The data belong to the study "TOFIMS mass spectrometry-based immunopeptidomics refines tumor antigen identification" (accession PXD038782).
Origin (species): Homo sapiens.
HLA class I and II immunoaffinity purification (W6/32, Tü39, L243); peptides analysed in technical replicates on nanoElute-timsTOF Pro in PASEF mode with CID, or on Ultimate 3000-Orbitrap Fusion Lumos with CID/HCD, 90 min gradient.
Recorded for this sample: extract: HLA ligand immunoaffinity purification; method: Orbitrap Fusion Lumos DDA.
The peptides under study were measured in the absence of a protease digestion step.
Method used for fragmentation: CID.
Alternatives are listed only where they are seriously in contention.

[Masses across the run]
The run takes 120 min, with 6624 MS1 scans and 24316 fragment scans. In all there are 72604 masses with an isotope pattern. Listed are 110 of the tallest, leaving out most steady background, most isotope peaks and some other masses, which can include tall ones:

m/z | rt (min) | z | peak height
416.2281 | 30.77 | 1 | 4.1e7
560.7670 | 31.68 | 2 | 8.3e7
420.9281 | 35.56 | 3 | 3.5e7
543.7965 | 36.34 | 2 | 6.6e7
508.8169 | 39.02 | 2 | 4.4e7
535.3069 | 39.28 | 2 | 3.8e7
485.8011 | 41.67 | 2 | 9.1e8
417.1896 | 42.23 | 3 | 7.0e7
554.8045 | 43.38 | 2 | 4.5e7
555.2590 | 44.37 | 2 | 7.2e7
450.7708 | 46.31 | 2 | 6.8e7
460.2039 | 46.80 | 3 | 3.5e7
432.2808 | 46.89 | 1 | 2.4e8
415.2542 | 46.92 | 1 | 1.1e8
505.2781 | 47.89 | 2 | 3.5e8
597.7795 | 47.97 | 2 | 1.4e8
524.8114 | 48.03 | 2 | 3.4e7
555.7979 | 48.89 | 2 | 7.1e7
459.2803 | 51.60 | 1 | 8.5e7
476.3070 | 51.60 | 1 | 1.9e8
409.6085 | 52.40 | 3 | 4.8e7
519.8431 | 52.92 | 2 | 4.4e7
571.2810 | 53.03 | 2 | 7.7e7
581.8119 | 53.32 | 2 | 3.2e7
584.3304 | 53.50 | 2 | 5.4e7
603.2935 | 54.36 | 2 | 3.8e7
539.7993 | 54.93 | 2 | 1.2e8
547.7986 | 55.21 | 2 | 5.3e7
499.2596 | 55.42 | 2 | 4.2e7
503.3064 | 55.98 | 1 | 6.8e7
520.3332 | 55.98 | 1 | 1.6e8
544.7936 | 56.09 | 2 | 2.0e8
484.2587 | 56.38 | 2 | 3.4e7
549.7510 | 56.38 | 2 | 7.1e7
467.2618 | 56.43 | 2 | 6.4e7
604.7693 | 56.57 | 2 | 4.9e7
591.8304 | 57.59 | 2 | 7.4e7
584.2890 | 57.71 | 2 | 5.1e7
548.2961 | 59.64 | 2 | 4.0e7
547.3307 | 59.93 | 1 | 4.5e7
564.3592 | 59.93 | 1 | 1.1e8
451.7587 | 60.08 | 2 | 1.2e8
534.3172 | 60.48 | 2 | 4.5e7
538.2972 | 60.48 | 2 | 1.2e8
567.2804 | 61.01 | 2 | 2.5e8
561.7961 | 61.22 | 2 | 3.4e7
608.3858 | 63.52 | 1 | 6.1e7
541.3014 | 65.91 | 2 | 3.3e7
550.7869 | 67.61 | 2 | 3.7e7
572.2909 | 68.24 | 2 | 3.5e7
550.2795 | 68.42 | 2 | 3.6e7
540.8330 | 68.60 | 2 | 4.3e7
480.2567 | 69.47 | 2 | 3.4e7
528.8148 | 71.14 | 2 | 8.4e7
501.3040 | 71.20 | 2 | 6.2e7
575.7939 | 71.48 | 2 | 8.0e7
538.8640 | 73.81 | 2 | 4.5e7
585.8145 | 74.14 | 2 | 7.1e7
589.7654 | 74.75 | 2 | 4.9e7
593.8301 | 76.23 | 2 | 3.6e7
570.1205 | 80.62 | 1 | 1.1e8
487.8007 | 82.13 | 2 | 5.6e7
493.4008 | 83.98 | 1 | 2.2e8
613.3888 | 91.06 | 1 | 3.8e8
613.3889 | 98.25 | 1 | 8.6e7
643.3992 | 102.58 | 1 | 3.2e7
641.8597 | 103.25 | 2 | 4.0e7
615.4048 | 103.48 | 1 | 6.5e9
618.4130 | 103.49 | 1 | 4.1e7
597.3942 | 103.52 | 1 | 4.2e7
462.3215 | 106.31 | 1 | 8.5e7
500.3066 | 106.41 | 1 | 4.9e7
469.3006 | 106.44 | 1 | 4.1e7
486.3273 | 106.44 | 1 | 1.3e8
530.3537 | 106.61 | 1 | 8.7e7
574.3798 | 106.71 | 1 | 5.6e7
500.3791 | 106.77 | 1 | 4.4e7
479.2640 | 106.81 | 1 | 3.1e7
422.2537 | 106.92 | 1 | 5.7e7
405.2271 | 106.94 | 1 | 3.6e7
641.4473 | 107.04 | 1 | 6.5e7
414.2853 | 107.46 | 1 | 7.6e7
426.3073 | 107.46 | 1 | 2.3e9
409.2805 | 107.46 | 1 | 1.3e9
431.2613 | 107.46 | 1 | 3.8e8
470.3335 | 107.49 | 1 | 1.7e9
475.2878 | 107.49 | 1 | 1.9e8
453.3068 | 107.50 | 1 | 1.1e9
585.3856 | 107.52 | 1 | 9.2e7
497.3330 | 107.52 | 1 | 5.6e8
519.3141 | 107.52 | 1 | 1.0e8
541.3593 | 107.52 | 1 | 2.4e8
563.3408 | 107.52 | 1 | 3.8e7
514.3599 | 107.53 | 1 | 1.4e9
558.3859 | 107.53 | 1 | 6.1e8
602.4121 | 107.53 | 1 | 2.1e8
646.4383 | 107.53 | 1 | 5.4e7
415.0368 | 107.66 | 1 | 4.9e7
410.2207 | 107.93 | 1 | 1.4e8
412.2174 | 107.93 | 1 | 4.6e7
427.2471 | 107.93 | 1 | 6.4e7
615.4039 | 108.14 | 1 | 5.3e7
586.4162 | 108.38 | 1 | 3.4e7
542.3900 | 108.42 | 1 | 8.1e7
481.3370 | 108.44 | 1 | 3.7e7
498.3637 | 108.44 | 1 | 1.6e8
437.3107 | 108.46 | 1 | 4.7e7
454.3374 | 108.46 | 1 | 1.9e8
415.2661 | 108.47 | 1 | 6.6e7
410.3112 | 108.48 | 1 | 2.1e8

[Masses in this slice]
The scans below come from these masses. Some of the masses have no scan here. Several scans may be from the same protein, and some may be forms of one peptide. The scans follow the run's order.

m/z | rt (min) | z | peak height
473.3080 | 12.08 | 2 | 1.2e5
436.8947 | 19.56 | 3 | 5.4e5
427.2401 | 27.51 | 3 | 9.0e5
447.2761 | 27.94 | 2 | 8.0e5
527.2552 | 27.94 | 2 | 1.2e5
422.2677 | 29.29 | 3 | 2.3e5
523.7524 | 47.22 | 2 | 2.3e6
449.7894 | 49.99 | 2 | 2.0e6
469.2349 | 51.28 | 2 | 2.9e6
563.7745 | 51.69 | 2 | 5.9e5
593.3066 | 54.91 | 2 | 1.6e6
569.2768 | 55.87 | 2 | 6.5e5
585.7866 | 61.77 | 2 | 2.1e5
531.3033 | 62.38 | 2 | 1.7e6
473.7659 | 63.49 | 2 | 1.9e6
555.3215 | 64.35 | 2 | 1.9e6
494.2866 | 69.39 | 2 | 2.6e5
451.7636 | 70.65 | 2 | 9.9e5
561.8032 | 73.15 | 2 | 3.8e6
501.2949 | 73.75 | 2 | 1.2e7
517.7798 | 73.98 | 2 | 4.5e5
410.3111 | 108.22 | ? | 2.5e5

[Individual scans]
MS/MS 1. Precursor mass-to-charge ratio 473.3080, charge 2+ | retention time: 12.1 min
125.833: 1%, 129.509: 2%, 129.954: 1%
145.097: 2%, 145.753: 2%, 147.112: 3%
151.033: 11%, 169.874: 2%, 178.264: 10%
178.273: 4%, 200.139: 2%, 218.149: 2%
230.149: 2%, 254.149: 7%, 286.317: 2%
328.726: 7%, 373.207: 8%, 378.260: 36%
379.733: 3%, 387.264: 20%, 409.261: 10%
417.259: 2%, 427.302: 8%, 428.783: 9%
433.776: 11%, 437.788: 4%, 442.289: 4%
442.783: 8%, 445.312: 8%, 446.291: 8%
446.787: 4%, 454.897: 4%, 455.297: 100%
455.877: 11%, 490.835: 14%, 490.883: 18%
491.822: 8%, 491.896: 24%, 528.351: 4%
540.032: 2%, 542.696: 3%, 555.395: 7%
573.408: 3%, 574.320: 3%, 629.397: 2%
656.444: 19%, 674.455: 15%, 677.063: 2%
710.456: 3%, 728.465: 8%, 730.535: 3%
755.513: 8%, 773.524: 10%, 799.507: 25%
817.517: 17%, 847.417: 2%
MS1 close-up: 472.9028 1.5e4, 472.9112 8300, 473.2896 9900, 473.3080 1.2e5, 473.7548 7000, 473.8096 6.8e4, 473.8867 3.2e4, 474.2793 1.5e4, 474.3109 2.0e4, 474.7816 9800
Assignment: ATVTKKVAK
Confidence: 0.99
Matched peaks:
- a2, 145.097
- y1, 147.112
- y2-H2O, 200.139
- y2, 218.149
- b3-H2O, 254.149
- y6-H2O++, 328.726
- b4, 373.207
- y7-H2O++, 378.260
- y7++, 387.264
- y4-H2O, 427.302
- y8-H2O++, 428.783
- y8++, 437.788
- y4, 445.312
- y5, 573.408
- b6, 629.397
- y6-H2O, 656.444
- y6, 674.455
- b7-H2O, 710.456
- b7, 728.465
- y7-H2O, 755.513
- y7, 773.524
- b8, 799.507

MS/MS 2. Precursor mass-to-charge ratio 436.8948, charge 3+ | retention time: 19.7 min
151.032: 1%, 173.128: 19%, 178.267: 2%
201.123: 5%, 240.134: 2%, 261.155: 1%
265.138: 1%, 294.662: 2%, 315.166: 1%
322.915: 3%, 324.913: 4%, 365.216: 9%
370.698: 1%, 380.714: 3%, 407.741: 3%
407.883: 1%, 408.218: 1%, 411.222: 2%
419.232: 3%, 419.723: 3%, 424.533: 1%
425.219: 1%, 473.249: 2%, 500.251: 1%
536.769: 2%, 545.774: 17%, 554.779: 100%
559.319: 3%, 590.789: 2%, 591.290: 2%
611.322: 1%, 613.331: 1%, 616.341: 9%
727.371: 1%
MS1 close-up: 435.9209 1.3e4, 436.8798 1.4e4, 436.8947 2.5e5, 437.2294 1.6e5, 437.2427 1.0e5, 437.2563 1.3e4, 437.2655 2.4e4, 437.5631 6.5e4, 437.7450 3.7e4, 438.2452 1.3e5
Assignment: SIYRGPSHTYK
Confidence: 0.99
Matched peaks:
- a2, 173.128
- b2, 201.123
- y10+++, 407.883
- y10+++ isotope, 408.218
- y3, 411.222
- y8++, 473.249
- b9++, 500.251
- y9-H2O++, 545.774
- y9++, 554.779
- y10++, 611.322

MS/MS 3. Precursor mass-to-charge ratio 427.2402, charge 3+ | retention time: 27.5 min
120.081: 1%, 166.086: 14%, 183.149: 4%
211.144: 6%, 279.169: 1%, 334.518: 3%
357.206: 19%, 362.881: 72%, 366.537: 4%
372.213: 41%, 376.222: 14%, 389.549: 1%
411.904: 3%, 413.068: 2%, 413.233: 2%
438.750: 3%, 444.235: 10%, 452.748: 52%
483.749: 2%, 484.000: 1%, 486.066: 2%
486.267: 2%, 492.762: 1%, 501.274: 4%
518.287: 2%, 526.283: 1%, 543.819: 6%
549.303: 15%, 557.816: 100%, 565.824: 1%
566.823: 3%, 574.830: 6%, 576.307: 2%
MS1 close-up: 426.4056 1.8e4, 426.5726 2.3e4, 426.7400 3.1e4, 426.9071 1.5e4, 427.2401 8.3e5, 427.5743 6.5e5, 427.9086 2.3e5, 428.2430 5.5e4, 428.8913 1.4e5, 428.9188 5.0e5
Assignment: KYRRYHPLF
Confidence: 0.99
Matched peaks:
- F immonium, 120.081
- y1, 166.086
- internal-PL-CO, 183.149
- internal-PL, 211.144
- y2, 279.169
- y3, 376.222
- b6-NH3++, 444.235
- b6++, 452.748
- y7-NH3++, 486.267
- b7-NH3++, 492.762
- b7++, 501.274
- b8-NH3++, 549.303
- b8++, 557.816
- y8++, 576.307

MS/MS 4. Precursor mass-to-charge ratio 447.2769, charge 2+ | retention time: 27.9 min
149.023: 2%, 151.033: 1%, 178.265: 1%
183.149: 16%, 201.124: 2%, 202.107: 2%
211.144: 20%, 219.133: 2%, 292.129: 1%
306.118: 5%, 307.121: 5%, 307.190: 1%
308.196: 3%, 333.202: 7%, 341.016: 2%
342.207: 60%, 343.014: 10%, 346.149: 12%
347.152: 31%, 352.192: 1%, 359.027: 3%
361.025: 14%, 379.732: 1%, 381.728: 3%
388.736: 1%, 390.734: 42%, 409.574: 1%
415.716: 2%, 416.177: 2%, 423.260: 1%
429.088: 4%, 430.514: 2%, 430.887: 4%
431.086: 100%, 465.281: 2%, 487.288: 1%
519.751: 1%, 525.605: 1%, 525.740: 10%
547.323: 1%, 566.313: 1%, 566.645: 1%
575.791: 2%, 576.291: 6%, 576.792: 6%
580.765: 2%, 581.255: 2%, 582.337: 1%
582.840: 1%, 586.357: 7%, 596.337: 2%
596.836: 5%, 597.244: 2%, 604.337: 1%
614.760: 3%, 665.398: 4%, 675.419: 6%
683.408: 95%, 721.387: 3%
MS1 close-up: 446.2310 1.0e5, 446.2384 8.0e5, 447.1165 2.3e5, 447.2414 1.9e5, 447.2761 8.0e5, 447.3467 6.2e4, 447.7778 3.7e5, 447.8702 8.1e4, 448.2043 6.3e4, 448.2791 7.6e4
Assignment: LPPPAAKTV
Confidence: 0.99
Matched peaks:
- a2, 183.149
- y2-H2O, 201.124
- b2, 211.144
- y2, 219.133
- b3, 308.196
- y7-H2O++, 333.202
- y7++, 342.207
- b8-H2O++, 379.732
- y8-H2O++, 381.728
- b8++, 388.736
- y8++, 390.734
- internal-PPAAK, 465.281
- b6, 547.323
- y6, 586.357
- y7-H2O, 665.398
- b7, 675.419
- y7, 683.408

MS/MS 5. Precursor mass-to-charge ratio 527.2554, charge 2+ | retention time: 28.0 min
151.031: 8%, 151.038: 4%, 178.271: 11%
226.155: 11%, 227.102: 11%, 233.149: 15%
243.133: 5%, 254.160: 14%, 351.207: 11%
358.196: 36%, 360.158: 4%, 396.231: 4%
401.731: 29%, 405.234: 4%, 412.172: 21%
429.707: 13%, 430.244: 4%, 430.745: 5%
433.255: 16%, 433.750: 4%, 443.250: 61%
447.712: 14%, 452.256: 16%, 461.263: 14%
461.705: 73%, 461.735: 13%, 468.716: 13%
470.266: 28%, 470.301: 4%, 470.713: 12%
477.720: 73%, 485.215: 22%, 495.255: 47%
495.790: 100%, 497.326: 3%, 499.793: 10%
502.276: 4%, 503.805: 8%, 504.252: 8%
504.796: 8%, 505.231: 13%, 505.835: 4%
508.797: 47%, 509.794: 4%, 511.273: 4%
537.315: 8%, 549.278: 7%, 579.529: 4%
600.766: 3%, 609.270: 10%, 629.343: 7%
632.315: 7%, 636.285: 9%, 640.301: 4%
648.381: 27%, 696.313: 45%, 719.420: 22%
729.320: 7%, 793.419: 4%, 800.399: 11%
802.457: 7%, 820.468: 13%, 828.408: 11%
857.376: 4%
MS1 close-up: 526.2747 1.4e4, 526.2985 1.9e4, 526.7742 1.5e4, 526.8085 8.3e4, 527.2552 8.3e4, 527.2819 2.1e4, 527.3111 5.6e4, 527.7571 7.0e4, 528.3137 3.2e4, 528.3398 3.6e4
Assignment: VPQSHM[Oxidation]PEI
Confidence: 0.99
Matched peaks:
- y2-H2O, 243.133
- y3, 358.196
- b8++, 461.705
- y8-H2O++, 468.716
- y8++, 477.720
- precursor-CH4SO++, 495.255
- y4, 505.231
- b5, 549.278
- b6-CH4SO, 632.315
- b6, 696.313
- y6, 729.320
- y7, 857.376
Probable co-eluting peptide: RYLSKATTL, charge 2, m/z 526.81; its peaks: y2 233.149, y4 405.234, b3 433.255, b5 648.381, b6 719.420, b7 820.468

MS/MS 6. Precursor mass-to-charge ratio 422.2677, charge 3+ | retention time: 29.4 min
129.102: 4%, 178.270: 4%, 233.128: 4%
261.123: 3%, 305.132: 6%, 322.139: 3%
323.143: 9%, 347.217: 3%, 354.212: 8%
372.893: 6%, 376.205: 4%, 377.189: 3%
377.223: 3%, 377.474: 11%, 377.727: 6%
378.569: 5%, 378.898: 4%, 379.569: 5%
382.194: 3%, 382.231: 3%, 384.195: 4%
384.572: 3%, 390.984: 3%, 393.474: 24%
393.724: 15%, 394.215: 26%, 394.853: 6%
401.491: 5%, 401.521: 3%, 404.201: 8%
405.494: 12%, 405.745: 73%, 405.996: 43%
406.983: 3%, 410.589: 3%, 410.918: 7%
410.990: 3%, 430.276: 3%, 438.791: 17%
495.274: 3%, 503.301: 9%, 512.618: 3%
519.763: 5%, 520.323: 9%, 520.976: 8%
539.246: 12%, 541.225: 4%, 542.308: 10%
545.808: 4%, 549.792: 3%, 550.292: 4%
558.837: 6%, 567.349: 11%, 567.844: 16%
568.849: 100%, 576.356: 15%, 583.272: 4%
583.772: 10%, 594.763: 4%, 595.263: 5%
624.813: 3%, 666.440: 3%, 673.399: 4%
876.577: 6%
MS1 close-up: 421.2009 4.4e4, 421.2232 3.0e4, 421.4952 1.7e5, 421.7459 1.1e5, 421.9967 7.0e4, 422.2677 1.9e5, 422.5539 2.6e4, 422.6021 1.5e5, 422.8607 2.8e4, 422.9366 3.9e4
Assignment: KPYPLHRIKL
Confidence: 0.99
Matched peaks:
- y8+++, 347.217
- y9+++, 379.569
- y7-NH3++, 430.276
- y7++, 438.791
- b8++, 503.301
- y8++, 520.323
- b9-NH3++, 558.837
- b9++, 567.349
- y9++, 568.849
- y5, 666.440
- y7, 876.577

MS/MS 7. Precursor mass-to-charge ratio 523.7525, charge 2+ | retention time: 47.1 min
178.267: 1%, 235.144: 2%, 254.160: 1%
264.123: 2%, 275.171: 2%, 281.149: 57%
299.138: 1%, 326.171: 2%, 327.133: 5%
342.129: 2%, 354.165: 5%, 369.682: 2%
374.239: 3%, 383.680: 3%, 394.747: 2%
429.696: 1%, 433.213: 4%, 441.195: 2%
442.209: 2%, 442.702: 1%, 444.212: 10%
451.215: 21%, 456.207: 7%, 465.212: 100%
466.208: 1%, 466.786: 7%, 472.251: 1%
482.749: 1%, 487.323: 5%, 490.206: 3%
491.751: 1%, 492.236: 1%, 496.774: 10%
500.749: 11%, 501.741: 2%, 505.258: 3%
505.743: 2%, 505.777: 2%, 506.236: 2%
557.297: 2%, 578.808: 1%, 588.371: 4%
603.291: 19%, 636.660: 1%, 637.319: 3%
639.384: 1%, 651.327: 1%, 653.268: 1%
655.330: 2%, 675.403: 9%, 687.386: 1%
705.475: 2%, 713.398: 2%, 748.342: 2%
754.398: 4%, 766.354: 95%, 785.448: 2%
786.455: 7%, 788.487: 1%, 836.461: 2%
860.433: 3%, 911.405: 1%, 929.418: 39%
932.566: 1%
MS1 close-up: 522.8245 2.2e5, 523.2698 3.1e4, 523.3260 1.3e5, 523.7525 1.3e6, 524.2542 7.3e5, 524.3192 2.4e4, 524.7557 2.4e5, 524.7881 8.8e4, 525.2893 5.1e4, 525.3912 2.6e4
Assignment: DAM[Oxidation]RLYYV
Confidence: 0.99
Matched peaks:
- y2, 281.149
- internal-YY-CO, 299.138
- internal-YY, 327.133
- b6++, 383.680
- y3, 444.212
- b7-H2O++, 456.207
- b7++, 465.212
- b4, 490.206
- precursor-CH4SO++, 491.751
- y4, 557.297
- b5, 603.291
- y5, 713.398
- b6-H2O, 748.342
- b6, 766.354
- y6, 860.433
- b7-H2O, 911.405
- b7, 929.418

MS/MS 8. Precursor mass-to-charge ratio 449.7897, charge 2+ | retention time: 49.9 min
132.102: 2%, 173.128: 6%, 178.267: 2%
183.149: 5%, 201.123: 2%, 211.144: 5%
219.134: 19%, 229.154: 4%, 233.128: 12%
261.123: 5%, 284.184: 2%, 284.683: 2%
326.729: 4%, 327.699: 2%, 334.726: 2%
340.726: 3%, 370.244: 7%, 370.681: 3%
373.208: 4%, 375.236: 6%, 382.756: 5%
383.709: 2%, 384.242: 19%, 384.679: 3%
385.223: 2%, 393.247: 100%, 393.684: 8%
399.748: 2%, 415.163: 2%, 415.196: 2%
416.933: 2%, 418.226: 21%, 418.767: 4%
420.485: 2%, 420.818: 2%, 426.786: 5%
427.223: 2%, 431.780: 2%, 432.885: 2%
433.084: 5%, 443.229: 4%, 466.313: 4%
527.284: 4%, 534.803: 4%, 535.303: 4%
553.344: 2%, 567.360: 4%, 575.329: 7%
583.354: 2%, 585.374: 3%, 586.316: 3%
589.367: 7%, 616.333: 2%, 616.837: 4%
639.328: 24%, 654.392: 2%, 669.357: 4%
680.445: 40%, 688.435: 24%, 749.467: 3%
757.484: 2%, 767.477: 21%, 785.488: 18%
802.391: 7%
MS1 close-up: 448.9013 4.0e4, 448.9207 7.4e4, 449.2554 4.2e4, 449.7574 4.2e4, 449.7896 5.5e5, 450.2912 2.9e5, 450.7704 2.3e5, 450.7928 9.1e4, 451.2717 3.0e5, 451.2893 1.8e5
Assignment: LPVRTLSI
Confidence: 0.99
Matched peaks:
- y1, 132.102
- a2, 183.149
- y2-H2O, 201.123
- b2, 211.144
- y2, 219.134
- b5++, 284.184
- b6++, 340.726
- b7-H2O++, 375.236
- b7++, 384.242
- y7++, 393.247
- b4, 466.313
- b5, 567.360
- y5, 589.367
- internal-PVRTLS, 654.392
- b6, 680.445
- y6, 688.435
- b7-H2O, 749.467
- b7, 767.477
- y7, 785.488

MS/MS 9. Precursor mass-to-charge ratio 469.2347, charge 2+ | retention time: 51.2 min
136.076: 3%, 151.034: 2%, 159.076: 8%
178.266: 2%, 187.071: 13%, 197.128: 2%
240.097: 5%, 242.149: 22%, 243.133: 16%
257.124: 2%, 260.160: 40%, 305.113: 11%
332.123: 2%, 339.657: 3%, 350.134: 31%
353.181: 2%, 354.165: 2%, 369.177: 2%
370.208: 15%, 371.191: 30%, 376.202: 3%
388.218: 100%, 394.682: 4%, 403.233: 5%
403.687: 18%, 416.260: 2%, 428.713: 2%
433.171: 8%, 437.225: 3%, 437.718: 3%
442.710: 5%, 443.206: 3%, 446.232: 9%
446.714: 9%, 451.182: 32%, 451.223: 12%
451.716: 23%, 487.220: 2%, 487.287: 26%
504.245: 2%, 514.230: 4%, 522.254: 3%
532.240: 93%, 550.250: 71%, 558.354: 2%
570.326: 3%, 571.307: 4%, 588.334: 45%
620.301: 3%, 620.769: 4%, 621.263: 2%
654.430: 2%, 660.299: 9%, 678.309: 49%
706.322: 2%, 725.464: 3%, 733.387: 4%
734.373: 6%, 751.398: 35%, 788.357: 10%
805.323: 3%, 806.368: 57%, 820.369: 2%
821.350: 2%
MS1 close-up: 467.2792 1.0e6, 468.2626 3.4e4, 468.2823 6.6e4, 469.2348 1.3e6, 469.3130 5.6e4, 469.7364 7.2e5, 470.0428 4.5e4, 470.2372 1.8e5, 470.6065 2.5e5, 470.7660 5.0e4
Assignment: DAYTVQQL
Confidence: 0.99
Matched peaks:
- Y immonium, 136.076
- a2, 159.076
- b2, 187.071
- y2-H2O, 242.149
- y2-NH3, 243.133
- internal-QQ, 257.124
- y2, 260.160
- b3-H2O, 332.123
- b3, 350.134
- y3-H2O, 370.208
- y3-NH3, 371.191
- y3, 388.218
- b4-H2O, 433.171
- b4, 451.182
- y4, 487.287
- a5, 522.254
- b5-H2O, 532.240
- b5, 550.250
- y5-H2O, 570.326
- y5-NH3, 571.307
- y5, 588.334
- b6-H2O, 660.299
- b6, 678.309
- y6-H2O, 733.387
- y6-NH3, 734.373
- y6, 751.398
- b7-H2O, 788.357
- b7, 806.368

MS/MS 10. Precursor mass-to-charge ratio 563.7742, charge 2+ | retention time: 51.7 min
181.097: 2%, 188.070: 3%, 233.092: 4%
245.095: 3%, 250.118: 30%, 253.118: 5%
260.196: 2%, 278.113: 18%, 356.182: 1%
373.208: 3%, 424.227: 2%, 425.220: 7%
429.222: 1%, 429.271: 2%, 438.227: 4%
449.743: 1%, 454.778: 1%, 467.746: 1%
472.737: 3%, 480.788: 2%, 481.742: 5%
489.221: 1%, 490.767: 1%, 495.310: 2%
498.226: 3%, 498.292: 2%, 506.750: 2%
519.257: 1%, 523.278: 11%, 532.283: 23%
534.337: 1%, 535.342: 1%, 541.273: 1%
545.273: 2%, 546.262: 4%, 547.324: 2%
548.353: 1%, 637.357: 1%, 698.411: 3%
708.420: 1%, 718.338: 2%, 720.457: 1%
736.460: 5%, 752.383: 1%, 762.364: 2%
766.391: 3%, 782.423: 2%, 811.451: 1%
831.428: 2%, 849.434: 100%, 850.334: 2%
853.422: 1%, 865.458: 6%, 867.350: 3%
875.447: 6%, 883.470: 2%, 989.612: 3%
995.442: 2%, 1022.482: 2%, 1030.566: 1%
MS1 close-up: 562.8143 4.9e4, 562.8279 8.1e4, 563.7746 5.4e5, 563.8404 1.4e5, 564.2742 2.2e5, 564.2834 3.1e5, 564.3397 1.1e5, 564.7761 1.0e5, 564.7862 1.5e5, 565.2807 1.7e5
Assignment: NYPDEFTKL
Confidence: 0.99
Matched peaks:
- a2, 250.118
- y2, 260.196
- b2, 278.113
- y7++, 425.220
- b8-H2O++, 489.221
- b8++, 498.226
- y8++, 506.750
- y5, 637.357
- internal-PDEFTK, 718.338
- y6, 752.383
- y7-H2O, 831.428
- y7, 849.434
- b7, 867.350
- b8, 995.442

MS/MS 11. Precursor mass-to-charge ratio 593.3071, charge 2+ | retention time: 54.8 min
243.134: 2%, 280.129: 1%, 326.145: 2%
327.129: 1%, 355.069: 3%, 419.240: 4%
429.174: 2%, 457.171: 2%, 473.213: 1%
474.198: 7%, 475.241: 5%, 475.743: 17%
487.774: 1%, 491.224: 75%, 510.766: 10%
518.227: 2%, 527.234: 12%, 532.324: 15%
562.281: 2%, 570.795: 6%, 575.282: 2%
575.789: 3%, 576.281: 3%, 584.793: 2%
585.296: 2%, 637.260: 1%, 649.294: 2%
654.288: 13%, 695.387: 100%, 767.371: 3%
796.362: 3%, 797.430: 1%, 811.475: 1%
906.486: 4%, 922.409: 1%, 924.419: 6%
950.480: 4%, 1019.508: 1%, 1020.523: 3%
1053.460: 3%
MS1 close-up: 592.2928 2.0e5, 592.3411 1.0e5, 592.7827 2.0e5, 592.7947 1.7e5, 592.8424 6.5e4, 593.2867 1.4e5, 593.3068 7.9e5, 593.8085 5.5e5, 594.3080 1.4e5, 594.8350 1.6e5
Assignment: RYVLYPNNF
Confidence: 0.99
Matched peaks:
- y2, 280.129
- internal-PNN, 326.145
- b3, 419.240
- y4-H2O, 473.213
- y4-NH3, 474.198
- y4, 491.224
- b8++, 510.766
- b4, 532.324
- precursor-NH3++, 584.793
- precursor-NH3++ isotope, 585.296
- y5-NH3, 637.260
- y5, 654.288
- b5, 695.387
- y6, 767.371
- b7, 906.486
- b8, 1020.523

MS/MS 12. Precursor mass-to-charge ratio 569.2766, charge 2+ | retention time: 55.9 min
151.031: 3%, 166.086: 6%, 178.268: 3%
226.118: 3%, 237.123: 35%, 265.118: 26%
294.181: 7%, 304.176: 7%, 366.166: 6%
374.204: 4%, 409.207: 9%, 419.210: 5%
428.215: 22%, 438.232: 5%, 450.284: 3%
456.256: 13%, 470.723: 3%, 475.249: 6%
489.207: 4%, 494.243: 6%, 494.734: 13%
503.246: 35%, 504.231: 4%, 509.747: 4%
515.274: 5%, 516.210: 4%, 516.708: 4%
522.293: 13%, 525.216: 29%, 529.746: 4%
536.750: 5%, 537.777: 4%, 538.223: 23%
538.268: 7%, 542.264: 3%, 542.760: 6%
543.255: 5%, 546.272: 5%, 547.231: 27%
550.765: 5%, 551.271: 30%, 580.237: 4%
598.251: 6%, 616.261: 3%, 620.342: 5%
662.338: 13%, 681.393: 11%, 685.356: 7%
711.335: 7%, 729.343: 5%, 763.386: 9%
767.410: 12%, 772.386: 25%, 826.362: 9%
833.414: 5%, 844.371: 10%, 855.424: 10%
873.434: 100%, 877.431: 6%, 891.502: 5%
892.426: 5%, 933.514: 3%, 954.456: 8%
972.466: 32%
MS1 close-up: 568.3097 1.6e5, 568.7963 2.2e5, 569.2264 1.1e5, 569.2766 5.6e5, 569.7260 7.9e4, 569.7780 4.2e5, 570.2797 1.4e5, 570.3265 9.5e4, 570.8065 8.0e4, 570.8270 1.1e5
Assignment: TYTSYLDKF
Confidence: 0.99
Matched peaks:
- y1, 166.086
- a2, 237.123
- b2, 265.118
- y2, 294.181
- b3, 366.166
- y3, 409.207
- y7-H2O++, 428.215
- y8-H2O++, 509.747
- y4, 522.293
- b5-H2O, 598.251
- b5, 616.261
- y5, 685.356
- b6-H2O, 711.335
- b6, 729.343
- y6, 772.386
- b7-H2O, 826.362
- b7, 844.371
- y7-H2O, 855.424
- y7, 873.434
- b8-H2O, 954.456
- b8, 972.466

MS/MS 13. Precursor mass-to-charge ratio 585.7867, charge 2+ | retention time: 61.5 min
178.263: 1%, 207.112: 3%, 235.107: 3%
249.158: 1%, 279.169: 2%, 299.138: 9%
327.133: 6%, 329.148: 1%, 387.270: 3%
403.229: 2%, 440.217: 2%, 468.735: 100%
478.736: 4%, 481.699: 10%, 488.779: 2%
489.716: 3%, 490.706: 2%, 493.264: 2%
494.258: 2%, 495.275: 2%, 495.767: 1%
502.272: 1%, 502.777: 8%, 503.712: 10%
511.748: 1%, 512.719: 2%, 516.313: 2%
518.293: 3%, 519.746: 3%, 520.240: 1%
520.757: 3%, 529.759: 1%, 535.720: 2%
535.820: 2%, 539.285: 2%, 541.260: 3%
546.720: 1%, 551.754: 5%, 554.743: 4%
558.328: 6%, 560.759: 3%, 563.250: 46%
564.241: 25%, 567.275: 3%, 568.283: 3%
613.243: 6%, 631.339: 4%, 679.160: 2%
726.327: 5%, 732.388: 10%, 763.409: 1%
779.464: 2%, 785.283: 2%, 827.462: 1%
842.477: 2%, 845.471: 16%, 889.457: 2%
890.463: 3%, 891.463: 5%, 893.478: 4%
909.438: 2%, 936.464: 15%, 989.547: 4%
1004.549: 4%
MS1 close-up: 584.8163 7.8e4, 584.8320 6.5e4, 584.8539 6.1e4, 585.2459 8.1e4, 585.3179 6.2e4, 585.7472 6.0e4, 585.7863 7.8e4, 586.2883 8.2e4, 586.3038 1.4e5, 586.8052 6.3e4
Assignment: AYPILYM[Oxidation]HF
Confidence: 0.90
Matched peaks:
- a2, 207.112
- b2, 235.107
- y7++, 468.735
- b5, 558.328
- y4, 613.243
- y5, 726.327
- y7, 936.464
Probable co-eluting peptide: YYLTDIDRI, charge 2, m/z 586.30; its peaks: b2 327.133, y3 403.229, b3 440.217, y4 516.313, y5 631.339, y6 732.388, y7 845.471

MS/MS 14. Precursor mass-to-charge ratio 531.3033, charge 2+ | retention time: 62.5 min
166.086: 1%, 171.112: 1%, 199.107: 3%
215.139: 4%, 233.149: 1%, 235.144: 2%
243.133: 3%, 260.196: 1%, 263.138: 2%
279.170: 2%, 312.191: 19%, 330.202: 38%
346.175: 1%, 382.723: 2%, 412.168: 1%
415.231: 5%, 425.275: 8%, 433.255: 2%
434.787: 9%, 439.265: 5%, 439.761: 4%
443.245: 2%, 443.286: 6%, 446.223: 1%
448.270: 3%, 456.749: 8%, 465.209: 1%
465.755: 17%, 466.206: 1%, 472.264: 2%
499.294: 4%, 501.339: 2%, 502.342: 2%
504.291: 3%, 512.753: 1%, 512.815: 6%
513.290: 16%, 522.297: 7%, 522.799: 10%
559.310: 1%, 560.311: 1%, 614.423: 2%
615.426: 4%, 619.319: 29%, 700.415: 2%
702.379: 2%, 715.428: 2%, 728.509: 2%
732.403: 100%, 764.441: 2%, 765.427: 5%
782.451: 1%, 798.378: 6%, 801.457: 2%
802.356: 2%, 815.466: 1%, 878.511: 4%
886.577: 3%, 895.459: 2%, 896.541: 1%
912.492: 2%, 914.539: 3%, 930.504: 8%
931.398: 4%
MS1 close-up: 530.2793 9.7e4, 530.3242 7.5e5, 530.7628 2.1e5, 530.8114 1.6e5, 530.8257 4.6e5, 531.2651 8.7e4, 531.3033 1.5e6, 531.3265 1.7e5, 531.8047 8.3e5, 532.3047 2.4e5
Assignment: RYLADLPTL
Confidence: 0.99
Matched peaks:
- internal-PT-CO, 171.112
- internal-PT, 199.107
- y2-H2O, 215.139
- y2, 233.149
- y3-H2O, 312.191
- y3, 330.202
- b7++, 415.231
- y4-H2O, 425.275
- b3, 433.255
- y4, 443.286
- b8-H2O++, 456.749
- b8++, 465.755
- b4, 504.291
- precursor-H2O++, 522.297
- b5, 619.319
- b6, 732.403
- b8-H2O, 912.492
- b8, 930.504

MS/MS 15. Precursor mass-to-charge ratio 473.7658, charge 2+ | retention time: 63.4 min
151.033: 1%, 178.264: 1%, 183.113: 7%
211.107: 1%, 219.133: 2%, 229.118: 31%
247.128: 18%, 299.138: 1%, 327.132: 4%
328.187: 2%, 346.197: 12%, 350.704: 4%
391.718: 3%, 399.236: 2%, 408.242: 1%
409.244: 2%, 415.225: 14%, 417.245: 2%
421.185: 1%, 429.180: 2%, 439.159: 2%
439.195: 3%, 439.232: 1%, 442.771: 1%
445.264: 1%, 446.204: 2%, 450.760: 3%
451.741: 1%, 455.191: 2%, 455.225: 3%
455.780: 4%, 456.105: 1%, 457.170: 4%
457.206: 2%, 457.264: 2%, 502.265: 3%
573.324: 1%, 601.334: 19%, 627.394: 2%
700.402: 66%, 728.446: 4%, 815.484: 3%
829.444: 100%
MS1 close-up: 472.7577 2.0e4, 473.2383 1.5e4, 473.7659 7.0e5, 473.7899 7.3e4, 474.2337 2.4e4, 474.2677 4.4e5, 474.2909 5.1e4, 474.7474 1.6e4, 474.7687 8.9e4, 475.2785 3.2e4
Assignment: LPYQVVEV
Confidence: 0.99
Matched peaks:
- y2-H2O, 229.118
- y2, 247.128
- y3-H2O, 328.187
- y3, 346.197
- y4, 445.264
- b4, 502.265
- y5, 573.324
- b5, 601.334
- b6, 700.402
- b7, 829.444

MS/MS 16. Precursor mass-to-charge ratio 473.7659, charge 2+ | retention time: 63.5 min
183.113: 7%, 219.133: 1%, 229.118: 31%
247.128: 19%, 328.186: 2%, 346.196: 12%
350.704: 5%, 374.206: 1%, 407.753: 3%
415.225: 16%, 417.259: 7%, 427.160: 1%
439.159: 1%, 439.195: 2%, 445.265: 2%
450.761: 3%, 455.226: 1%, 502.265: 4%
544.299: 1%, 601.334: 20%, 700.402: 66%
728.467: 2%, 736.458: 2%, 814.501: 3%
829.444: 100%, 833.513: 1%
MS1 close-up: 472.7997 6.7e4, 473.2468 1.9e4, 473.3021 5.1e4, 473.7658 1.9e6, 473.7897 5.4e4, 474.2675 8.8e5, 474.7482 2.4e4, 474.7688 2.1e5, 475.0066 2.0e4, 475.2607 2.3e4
The same precursor as scan 15 and at about the same time. The peaks in common include that scan's b4, b5, b6, b7, y2, y3 and y4.
Assignment: LPYQVVEV
Confidence: 0.99
Matched peaks:
- y2-H2O, 229.118
- y2, 247.128
- y3-H2O, 328.186
- y3, 346.196
- b3, 374.206
- y4, 445.265
- b4, 502.265
- b5, 601.334
- b6, 700.402
- b7, 829.444

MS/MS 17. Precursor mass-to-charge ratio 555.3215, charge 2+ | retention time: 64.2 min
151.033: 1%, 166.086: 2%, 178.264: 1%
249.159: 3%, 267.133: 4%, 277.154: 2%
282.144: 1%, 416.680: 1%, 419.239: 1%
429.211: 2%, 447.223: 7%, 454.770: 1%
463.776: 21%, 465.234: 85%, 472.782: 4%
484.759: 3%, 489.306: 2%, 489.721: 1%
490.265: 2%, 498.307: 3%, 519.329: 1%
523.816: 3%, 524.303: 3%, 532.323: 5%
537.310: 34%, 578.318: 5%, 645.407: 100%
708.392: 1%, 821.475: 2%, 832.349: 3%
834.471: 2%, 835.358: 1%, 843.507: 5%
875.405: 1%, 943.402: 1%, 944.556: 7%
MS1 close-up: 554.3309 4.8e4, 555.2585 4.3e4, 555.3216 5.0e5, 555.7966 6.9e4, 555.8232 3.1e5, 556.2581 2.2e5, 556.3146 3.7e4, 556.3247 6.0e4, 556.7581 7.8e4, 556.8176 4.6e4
Assignment: RYVIIPTTF
Confidence: 0.99
Matched peaks:
- y1, 166.086
- y2, 267.133
- b3, 419.239
- y4-H2O, 447.223
- b8-H2O++, 463.776
- y4, 465.234
- b8++, 472.782
- internal-YVII, 489.306
- b4, 532.323
- y5, 578.318
- b5, 645.407
- b7, 843.507
- b8, 944.556

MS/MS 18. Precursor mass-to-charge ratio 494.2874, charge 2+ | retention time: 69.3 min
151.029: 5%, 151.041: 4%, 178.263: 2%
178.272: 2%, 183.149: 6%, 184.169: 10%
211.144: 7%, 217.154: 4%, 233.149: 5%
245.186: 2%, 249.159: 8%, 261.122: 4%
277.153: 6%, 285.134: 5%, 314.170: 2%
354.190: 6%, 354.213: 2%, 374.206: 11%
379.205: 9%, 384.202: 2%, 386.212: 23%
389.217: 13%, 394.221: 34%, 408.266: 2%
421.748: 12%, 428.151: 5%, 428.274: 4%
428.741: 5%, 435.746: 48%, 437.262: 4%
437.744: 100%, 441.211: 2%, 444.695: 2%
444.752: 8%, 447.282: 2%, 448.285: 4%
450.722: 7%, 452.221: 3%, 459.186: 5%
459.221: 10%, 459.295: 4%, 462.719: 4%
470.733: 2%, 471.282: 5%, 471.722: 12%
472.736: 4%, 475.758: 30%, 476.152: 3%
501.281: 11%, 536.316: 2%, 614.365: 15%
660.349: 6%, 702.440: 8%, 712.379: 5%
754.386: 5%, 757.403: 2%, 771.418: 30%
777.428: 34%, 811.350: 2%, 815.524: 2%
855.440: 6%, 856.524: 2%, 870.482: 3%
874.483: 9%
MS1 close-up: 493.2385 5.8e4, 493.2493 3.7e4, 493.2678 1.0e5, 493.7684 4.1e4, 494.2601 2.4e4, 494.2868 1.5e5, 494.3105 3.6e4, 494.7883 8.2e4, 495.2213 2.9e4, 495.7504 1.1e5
Assignment: LPYLFHVV
Confidence: 0.99
Matched peaks:
- a2, 183.149
- b2, 211.144
- y2, 217.154
- internal-YL-CO, 249.159
- internal-PY, 261.122
- internal-YL, 277.153
- internal-FH, 285.134
- y3, 354.213
- b3, 374.206
- internal-FHV, 384.202
- b6++, 386.212
- y6++, 389.217
- b7++, 435.746
- y7++, 437.744
- y4, 501.281
- y5, 614.365
- internal-PYLFHV, 757.403
- b6, 771.418
- y6, 777.428
- b7, 870.482
- y7, 874.483

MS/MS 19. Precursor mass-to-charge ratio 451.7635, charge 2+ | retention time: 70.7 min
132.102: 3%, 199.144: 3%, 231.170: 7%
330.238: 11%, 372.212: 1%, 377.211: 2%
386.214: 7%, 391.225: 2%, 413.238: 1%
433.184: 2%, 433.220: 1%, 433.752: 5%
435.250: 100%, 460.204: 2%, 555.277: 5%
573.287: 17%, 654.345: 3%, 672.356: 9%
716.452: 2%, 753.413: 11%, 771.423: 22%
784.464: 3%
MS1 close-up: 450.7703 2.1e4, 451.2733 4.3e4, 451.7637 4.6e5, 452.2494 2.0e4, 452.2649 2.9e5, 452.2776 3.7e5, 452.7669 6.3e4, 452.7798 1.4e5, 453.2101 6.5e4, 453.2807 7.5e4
Assignment: DATATIVVI
Confidence: 0.90
Not ruled out: ATEASLVVL [0.10]
Matched peaks, taking the likeliest candidate:
- y1, 132.102
- internal-VV, 199.144
- y2, 231.170
- y3, 330.238
- b5, 460.204
- b6-H2O, 555.277
- b6, 573.287
- b7-H2O, 654.345
- b7, 672.356
- y7, 716.452
- b8-H2O, 753.413
- b8, 771.423

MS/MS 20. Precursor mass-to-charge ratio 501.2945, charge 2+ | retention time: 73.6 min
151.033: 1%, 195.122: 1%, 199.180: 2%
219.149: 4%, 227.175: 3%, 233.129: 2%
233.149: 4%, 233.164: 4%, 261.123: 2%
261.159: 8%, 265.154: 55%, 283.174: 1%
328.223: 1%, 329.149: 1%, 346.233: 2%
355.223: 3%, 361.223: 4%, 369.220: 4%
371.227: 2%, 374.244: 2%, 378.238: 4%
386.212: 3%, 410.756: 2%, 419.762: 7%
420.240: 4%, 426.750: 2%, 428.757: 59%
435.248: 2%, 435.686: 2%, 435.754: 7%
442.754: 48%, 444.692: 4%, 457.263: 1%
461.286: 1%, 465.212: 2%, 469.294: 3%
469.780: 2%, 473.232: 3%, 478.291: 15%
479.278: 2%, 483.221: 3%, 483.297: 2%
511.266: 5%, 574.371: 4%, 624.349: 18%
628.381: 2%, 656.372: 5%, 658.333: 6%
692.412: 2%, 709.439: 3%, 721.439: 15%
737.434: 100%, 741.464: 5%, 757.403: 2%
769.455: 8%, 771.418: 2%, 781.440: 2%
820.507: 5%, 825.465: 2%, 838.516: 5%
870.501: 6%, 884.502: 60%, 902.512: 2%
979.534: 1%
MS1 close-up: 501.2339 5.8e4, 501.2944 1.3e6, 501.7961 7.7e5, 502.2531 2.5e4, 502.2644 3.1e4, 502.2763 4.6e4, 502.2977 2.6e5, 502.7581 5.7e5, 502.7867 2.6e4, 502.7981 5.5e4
Assignment: YPLHILFV
Confidence: 0.99
Matched peaks:
- internal-IL-CO, 199.180
- internal-IL, 227.175
- a2, 233.129
- internal-LF-CO, 233.164
- b2, 261.123
- internal-LF, 261.159
- y2, 265.154
- b6++, 369.220
- internal-ILF, 374.244
- y3, 378.238
- y7++, 419.762
- b7++, 442.754
- internal-PLHI, 461.286
- b4, 511.266
- internal-PLHIL, 574.371
- b5, 624.349
- y5, 628.381
- a6, 709.439
- internal-PLHILF, 721.439
- b6, 737.434
- y6, 741.464
- y7, 838.516
- b7, 884.502
Probable co-eluting peptide: DALRSILTI, charge 2, m/z 501.30; its peaks: y2 233.149, y3 346.233, b6 656.372, b7 769.455, b8 870.501

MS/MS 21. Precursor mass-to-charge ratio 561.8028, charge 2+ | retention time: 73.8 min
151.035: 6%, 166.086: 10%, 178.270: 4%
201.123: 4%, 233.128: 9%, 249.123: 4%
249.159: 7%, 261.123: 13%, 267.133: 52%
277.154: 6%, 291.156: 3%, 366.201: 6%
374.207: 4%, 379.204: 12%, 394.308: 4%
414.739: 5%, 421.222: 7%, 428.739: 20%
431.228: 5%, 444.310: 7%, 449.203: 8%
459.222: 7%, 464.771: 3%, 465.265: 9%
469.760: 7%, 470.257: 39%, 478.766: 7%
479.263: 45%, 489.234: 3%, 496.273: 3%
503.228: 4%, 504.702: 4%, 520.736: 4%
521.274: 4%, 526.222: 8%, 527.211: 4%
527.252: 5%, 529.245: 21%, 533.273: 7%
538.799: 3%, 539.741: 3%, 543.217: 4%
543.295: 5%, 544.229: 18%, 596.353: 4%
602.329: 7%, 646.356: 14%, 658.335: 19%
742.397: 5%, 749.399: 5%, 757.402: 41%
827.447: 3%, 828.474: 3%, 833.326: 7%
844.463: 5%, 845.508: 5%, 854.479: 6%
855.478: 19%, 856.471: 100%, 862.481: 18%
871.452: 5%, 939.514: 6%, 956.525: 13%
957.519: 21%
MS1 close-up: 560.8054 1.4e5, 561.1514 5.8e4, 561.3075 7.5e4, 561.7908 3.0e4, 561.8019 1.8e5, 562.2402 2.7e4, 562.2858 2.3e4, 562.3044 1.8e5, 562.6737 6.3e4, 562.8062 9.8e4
Assignment: PYLFHVVTF
Confidence: 0.99
Matched peaks:
- y1, 166.086
- internal-VT, 201.123
- a2, 233.128
- y2-H2O, 249.123
- internal-YL-CO, 249.159
- b2, 261.123
- y2, 267.133
- internal-YL, 277.154
- y3, 366.201
- b3, 374.207
- b6++, 379.204
- b7++, 428.739
- y4, 465.265
- b8-H2O++, 470.257
- b8++, 479.263
- b4, 521.274
- y5, 602.329
- b5, 658.335
- y6, 749.399
- b6, 757.402
- a7, 828.474
- y7-H2O, 844.463
- b7, 856.471
- y7, 862.481
- b8-H2O, 939.514
- b8, 957.519

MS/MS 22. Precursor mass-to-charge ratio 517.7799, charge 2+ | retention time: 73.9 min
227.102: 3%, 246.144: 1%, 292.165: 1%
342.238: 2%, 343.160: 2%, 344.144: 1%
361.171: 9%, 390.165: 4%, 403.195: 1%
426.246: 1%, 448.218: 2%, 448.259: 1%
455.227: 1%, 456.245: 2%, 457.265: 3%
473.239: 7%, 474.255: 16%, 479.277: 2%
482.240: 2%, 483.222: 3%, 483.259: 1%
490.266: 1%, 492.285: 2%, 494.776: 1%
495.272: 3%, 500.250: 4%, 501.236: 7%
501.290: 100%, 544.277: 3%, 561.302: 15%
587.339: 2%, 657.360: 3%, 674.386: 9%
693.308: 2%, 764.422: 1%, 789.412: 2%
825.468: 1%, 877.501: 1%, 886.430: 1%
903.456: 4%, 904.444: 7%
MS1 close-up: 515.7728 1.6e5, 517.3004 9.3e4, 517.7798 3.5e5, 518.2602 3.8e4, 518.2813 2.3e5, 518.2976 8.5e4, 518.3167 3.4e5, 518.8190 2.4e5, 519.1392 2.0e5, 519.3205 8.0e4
Assignment: LYGNIIDNL
Confidence: 0.99
Matched peaks:
- y2, 246.144
- y3-H2O, 343.160
- y3-NH3, 344.144
- y3, 361.171
- b4, 448.218
- y4-H2O, 456.245
- y4, 474.255
- b5-NH3, 544.277
- b5, 561.302
- y5, 587.339
- b6-NH3, 657.360
- b6, 674.386
- b7, 789.412
- b8-NH3, 886.430
- b8, 903.456
- y8-NH3, 904.444

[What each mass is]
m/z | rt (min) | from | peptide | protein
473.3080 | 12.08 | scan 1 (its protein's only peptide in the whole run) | ATVTKKVAK | H1-2 (rests on one peptide)
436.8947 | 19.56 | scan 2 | SIYRGPSHTYK | FNDC3B
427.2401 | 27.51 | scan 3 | KYRRYHPLF | ARAP1
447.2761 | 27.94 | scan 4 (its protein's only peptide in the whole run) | LPPPAAKTV | RNF181 (rests on one peptide)
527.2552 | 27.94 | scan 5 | VPQSHM[Oxidation]PEI | NF1
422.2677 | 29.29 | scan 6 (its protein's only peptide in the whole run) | KPYPLHRIKL | LGMN (rests on one peptide)
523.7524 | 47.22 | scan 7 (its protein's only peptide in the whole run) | DAM[Oxidation]RLYYV | POLR2I (rests on one peptide)
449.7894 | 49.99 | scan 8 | LPVRTLSI | FNDC3B
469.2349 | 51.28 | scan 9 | DAYTVQQL | CUL1
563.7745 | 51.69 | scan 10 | NYPDEFTKL | NF1
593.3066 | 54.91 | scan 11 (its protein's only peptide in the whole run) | RYVLYPNNF | HEXA (rests on one peptide)
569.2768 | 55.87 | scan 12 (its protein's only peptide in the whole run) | TYTSYLDKF | MAPK6 (rests on one peptide)
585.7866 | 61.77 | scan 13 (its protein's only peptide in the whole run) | AYPILYM[Oxidation]HF | KIAA1586 (rests on one peptide)
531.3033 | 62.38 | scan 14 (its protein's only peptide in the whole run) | RYLADLPTL | CEP85 (rests on one peptide)
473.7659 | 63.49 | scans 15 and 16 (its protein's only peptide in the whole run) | LPYQVVEV | PTGES2 (rests on one peptide)
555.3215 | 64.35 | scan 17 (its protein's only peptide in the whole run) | RYVIIPTTF | CAPN5 (rests on one peptide)
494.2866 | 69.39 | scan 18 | LPYLFHVV | NF1
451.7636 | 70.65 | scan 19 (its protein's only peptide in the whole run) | DATATIVVI | SMARCA1 (rests on one peptide)
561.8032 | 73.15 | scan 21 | PYLFHVVTF | NF1
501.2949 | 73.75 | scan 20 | YPLHILFV | AP1B1
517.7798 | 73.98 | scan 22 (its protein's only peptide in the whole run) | LYGNIIDNL | IDH3B (rests on one peptide)
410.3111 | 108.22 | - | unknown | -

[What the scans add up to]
- Scans 2 and 8: 2 peptides of Fibronectin type III domain-containing protein 3B (FNDC3B, Q53EP0). These scans cover residues 662-669 and 1006-1016 of its 1204 residues.
- Scans 5, 10, 18 and 21: 4 peptides of Neurofibromin (NF1, P21359). These scans cover residues 226-234, 533-541 and 2100-2109 of its 2839 residues.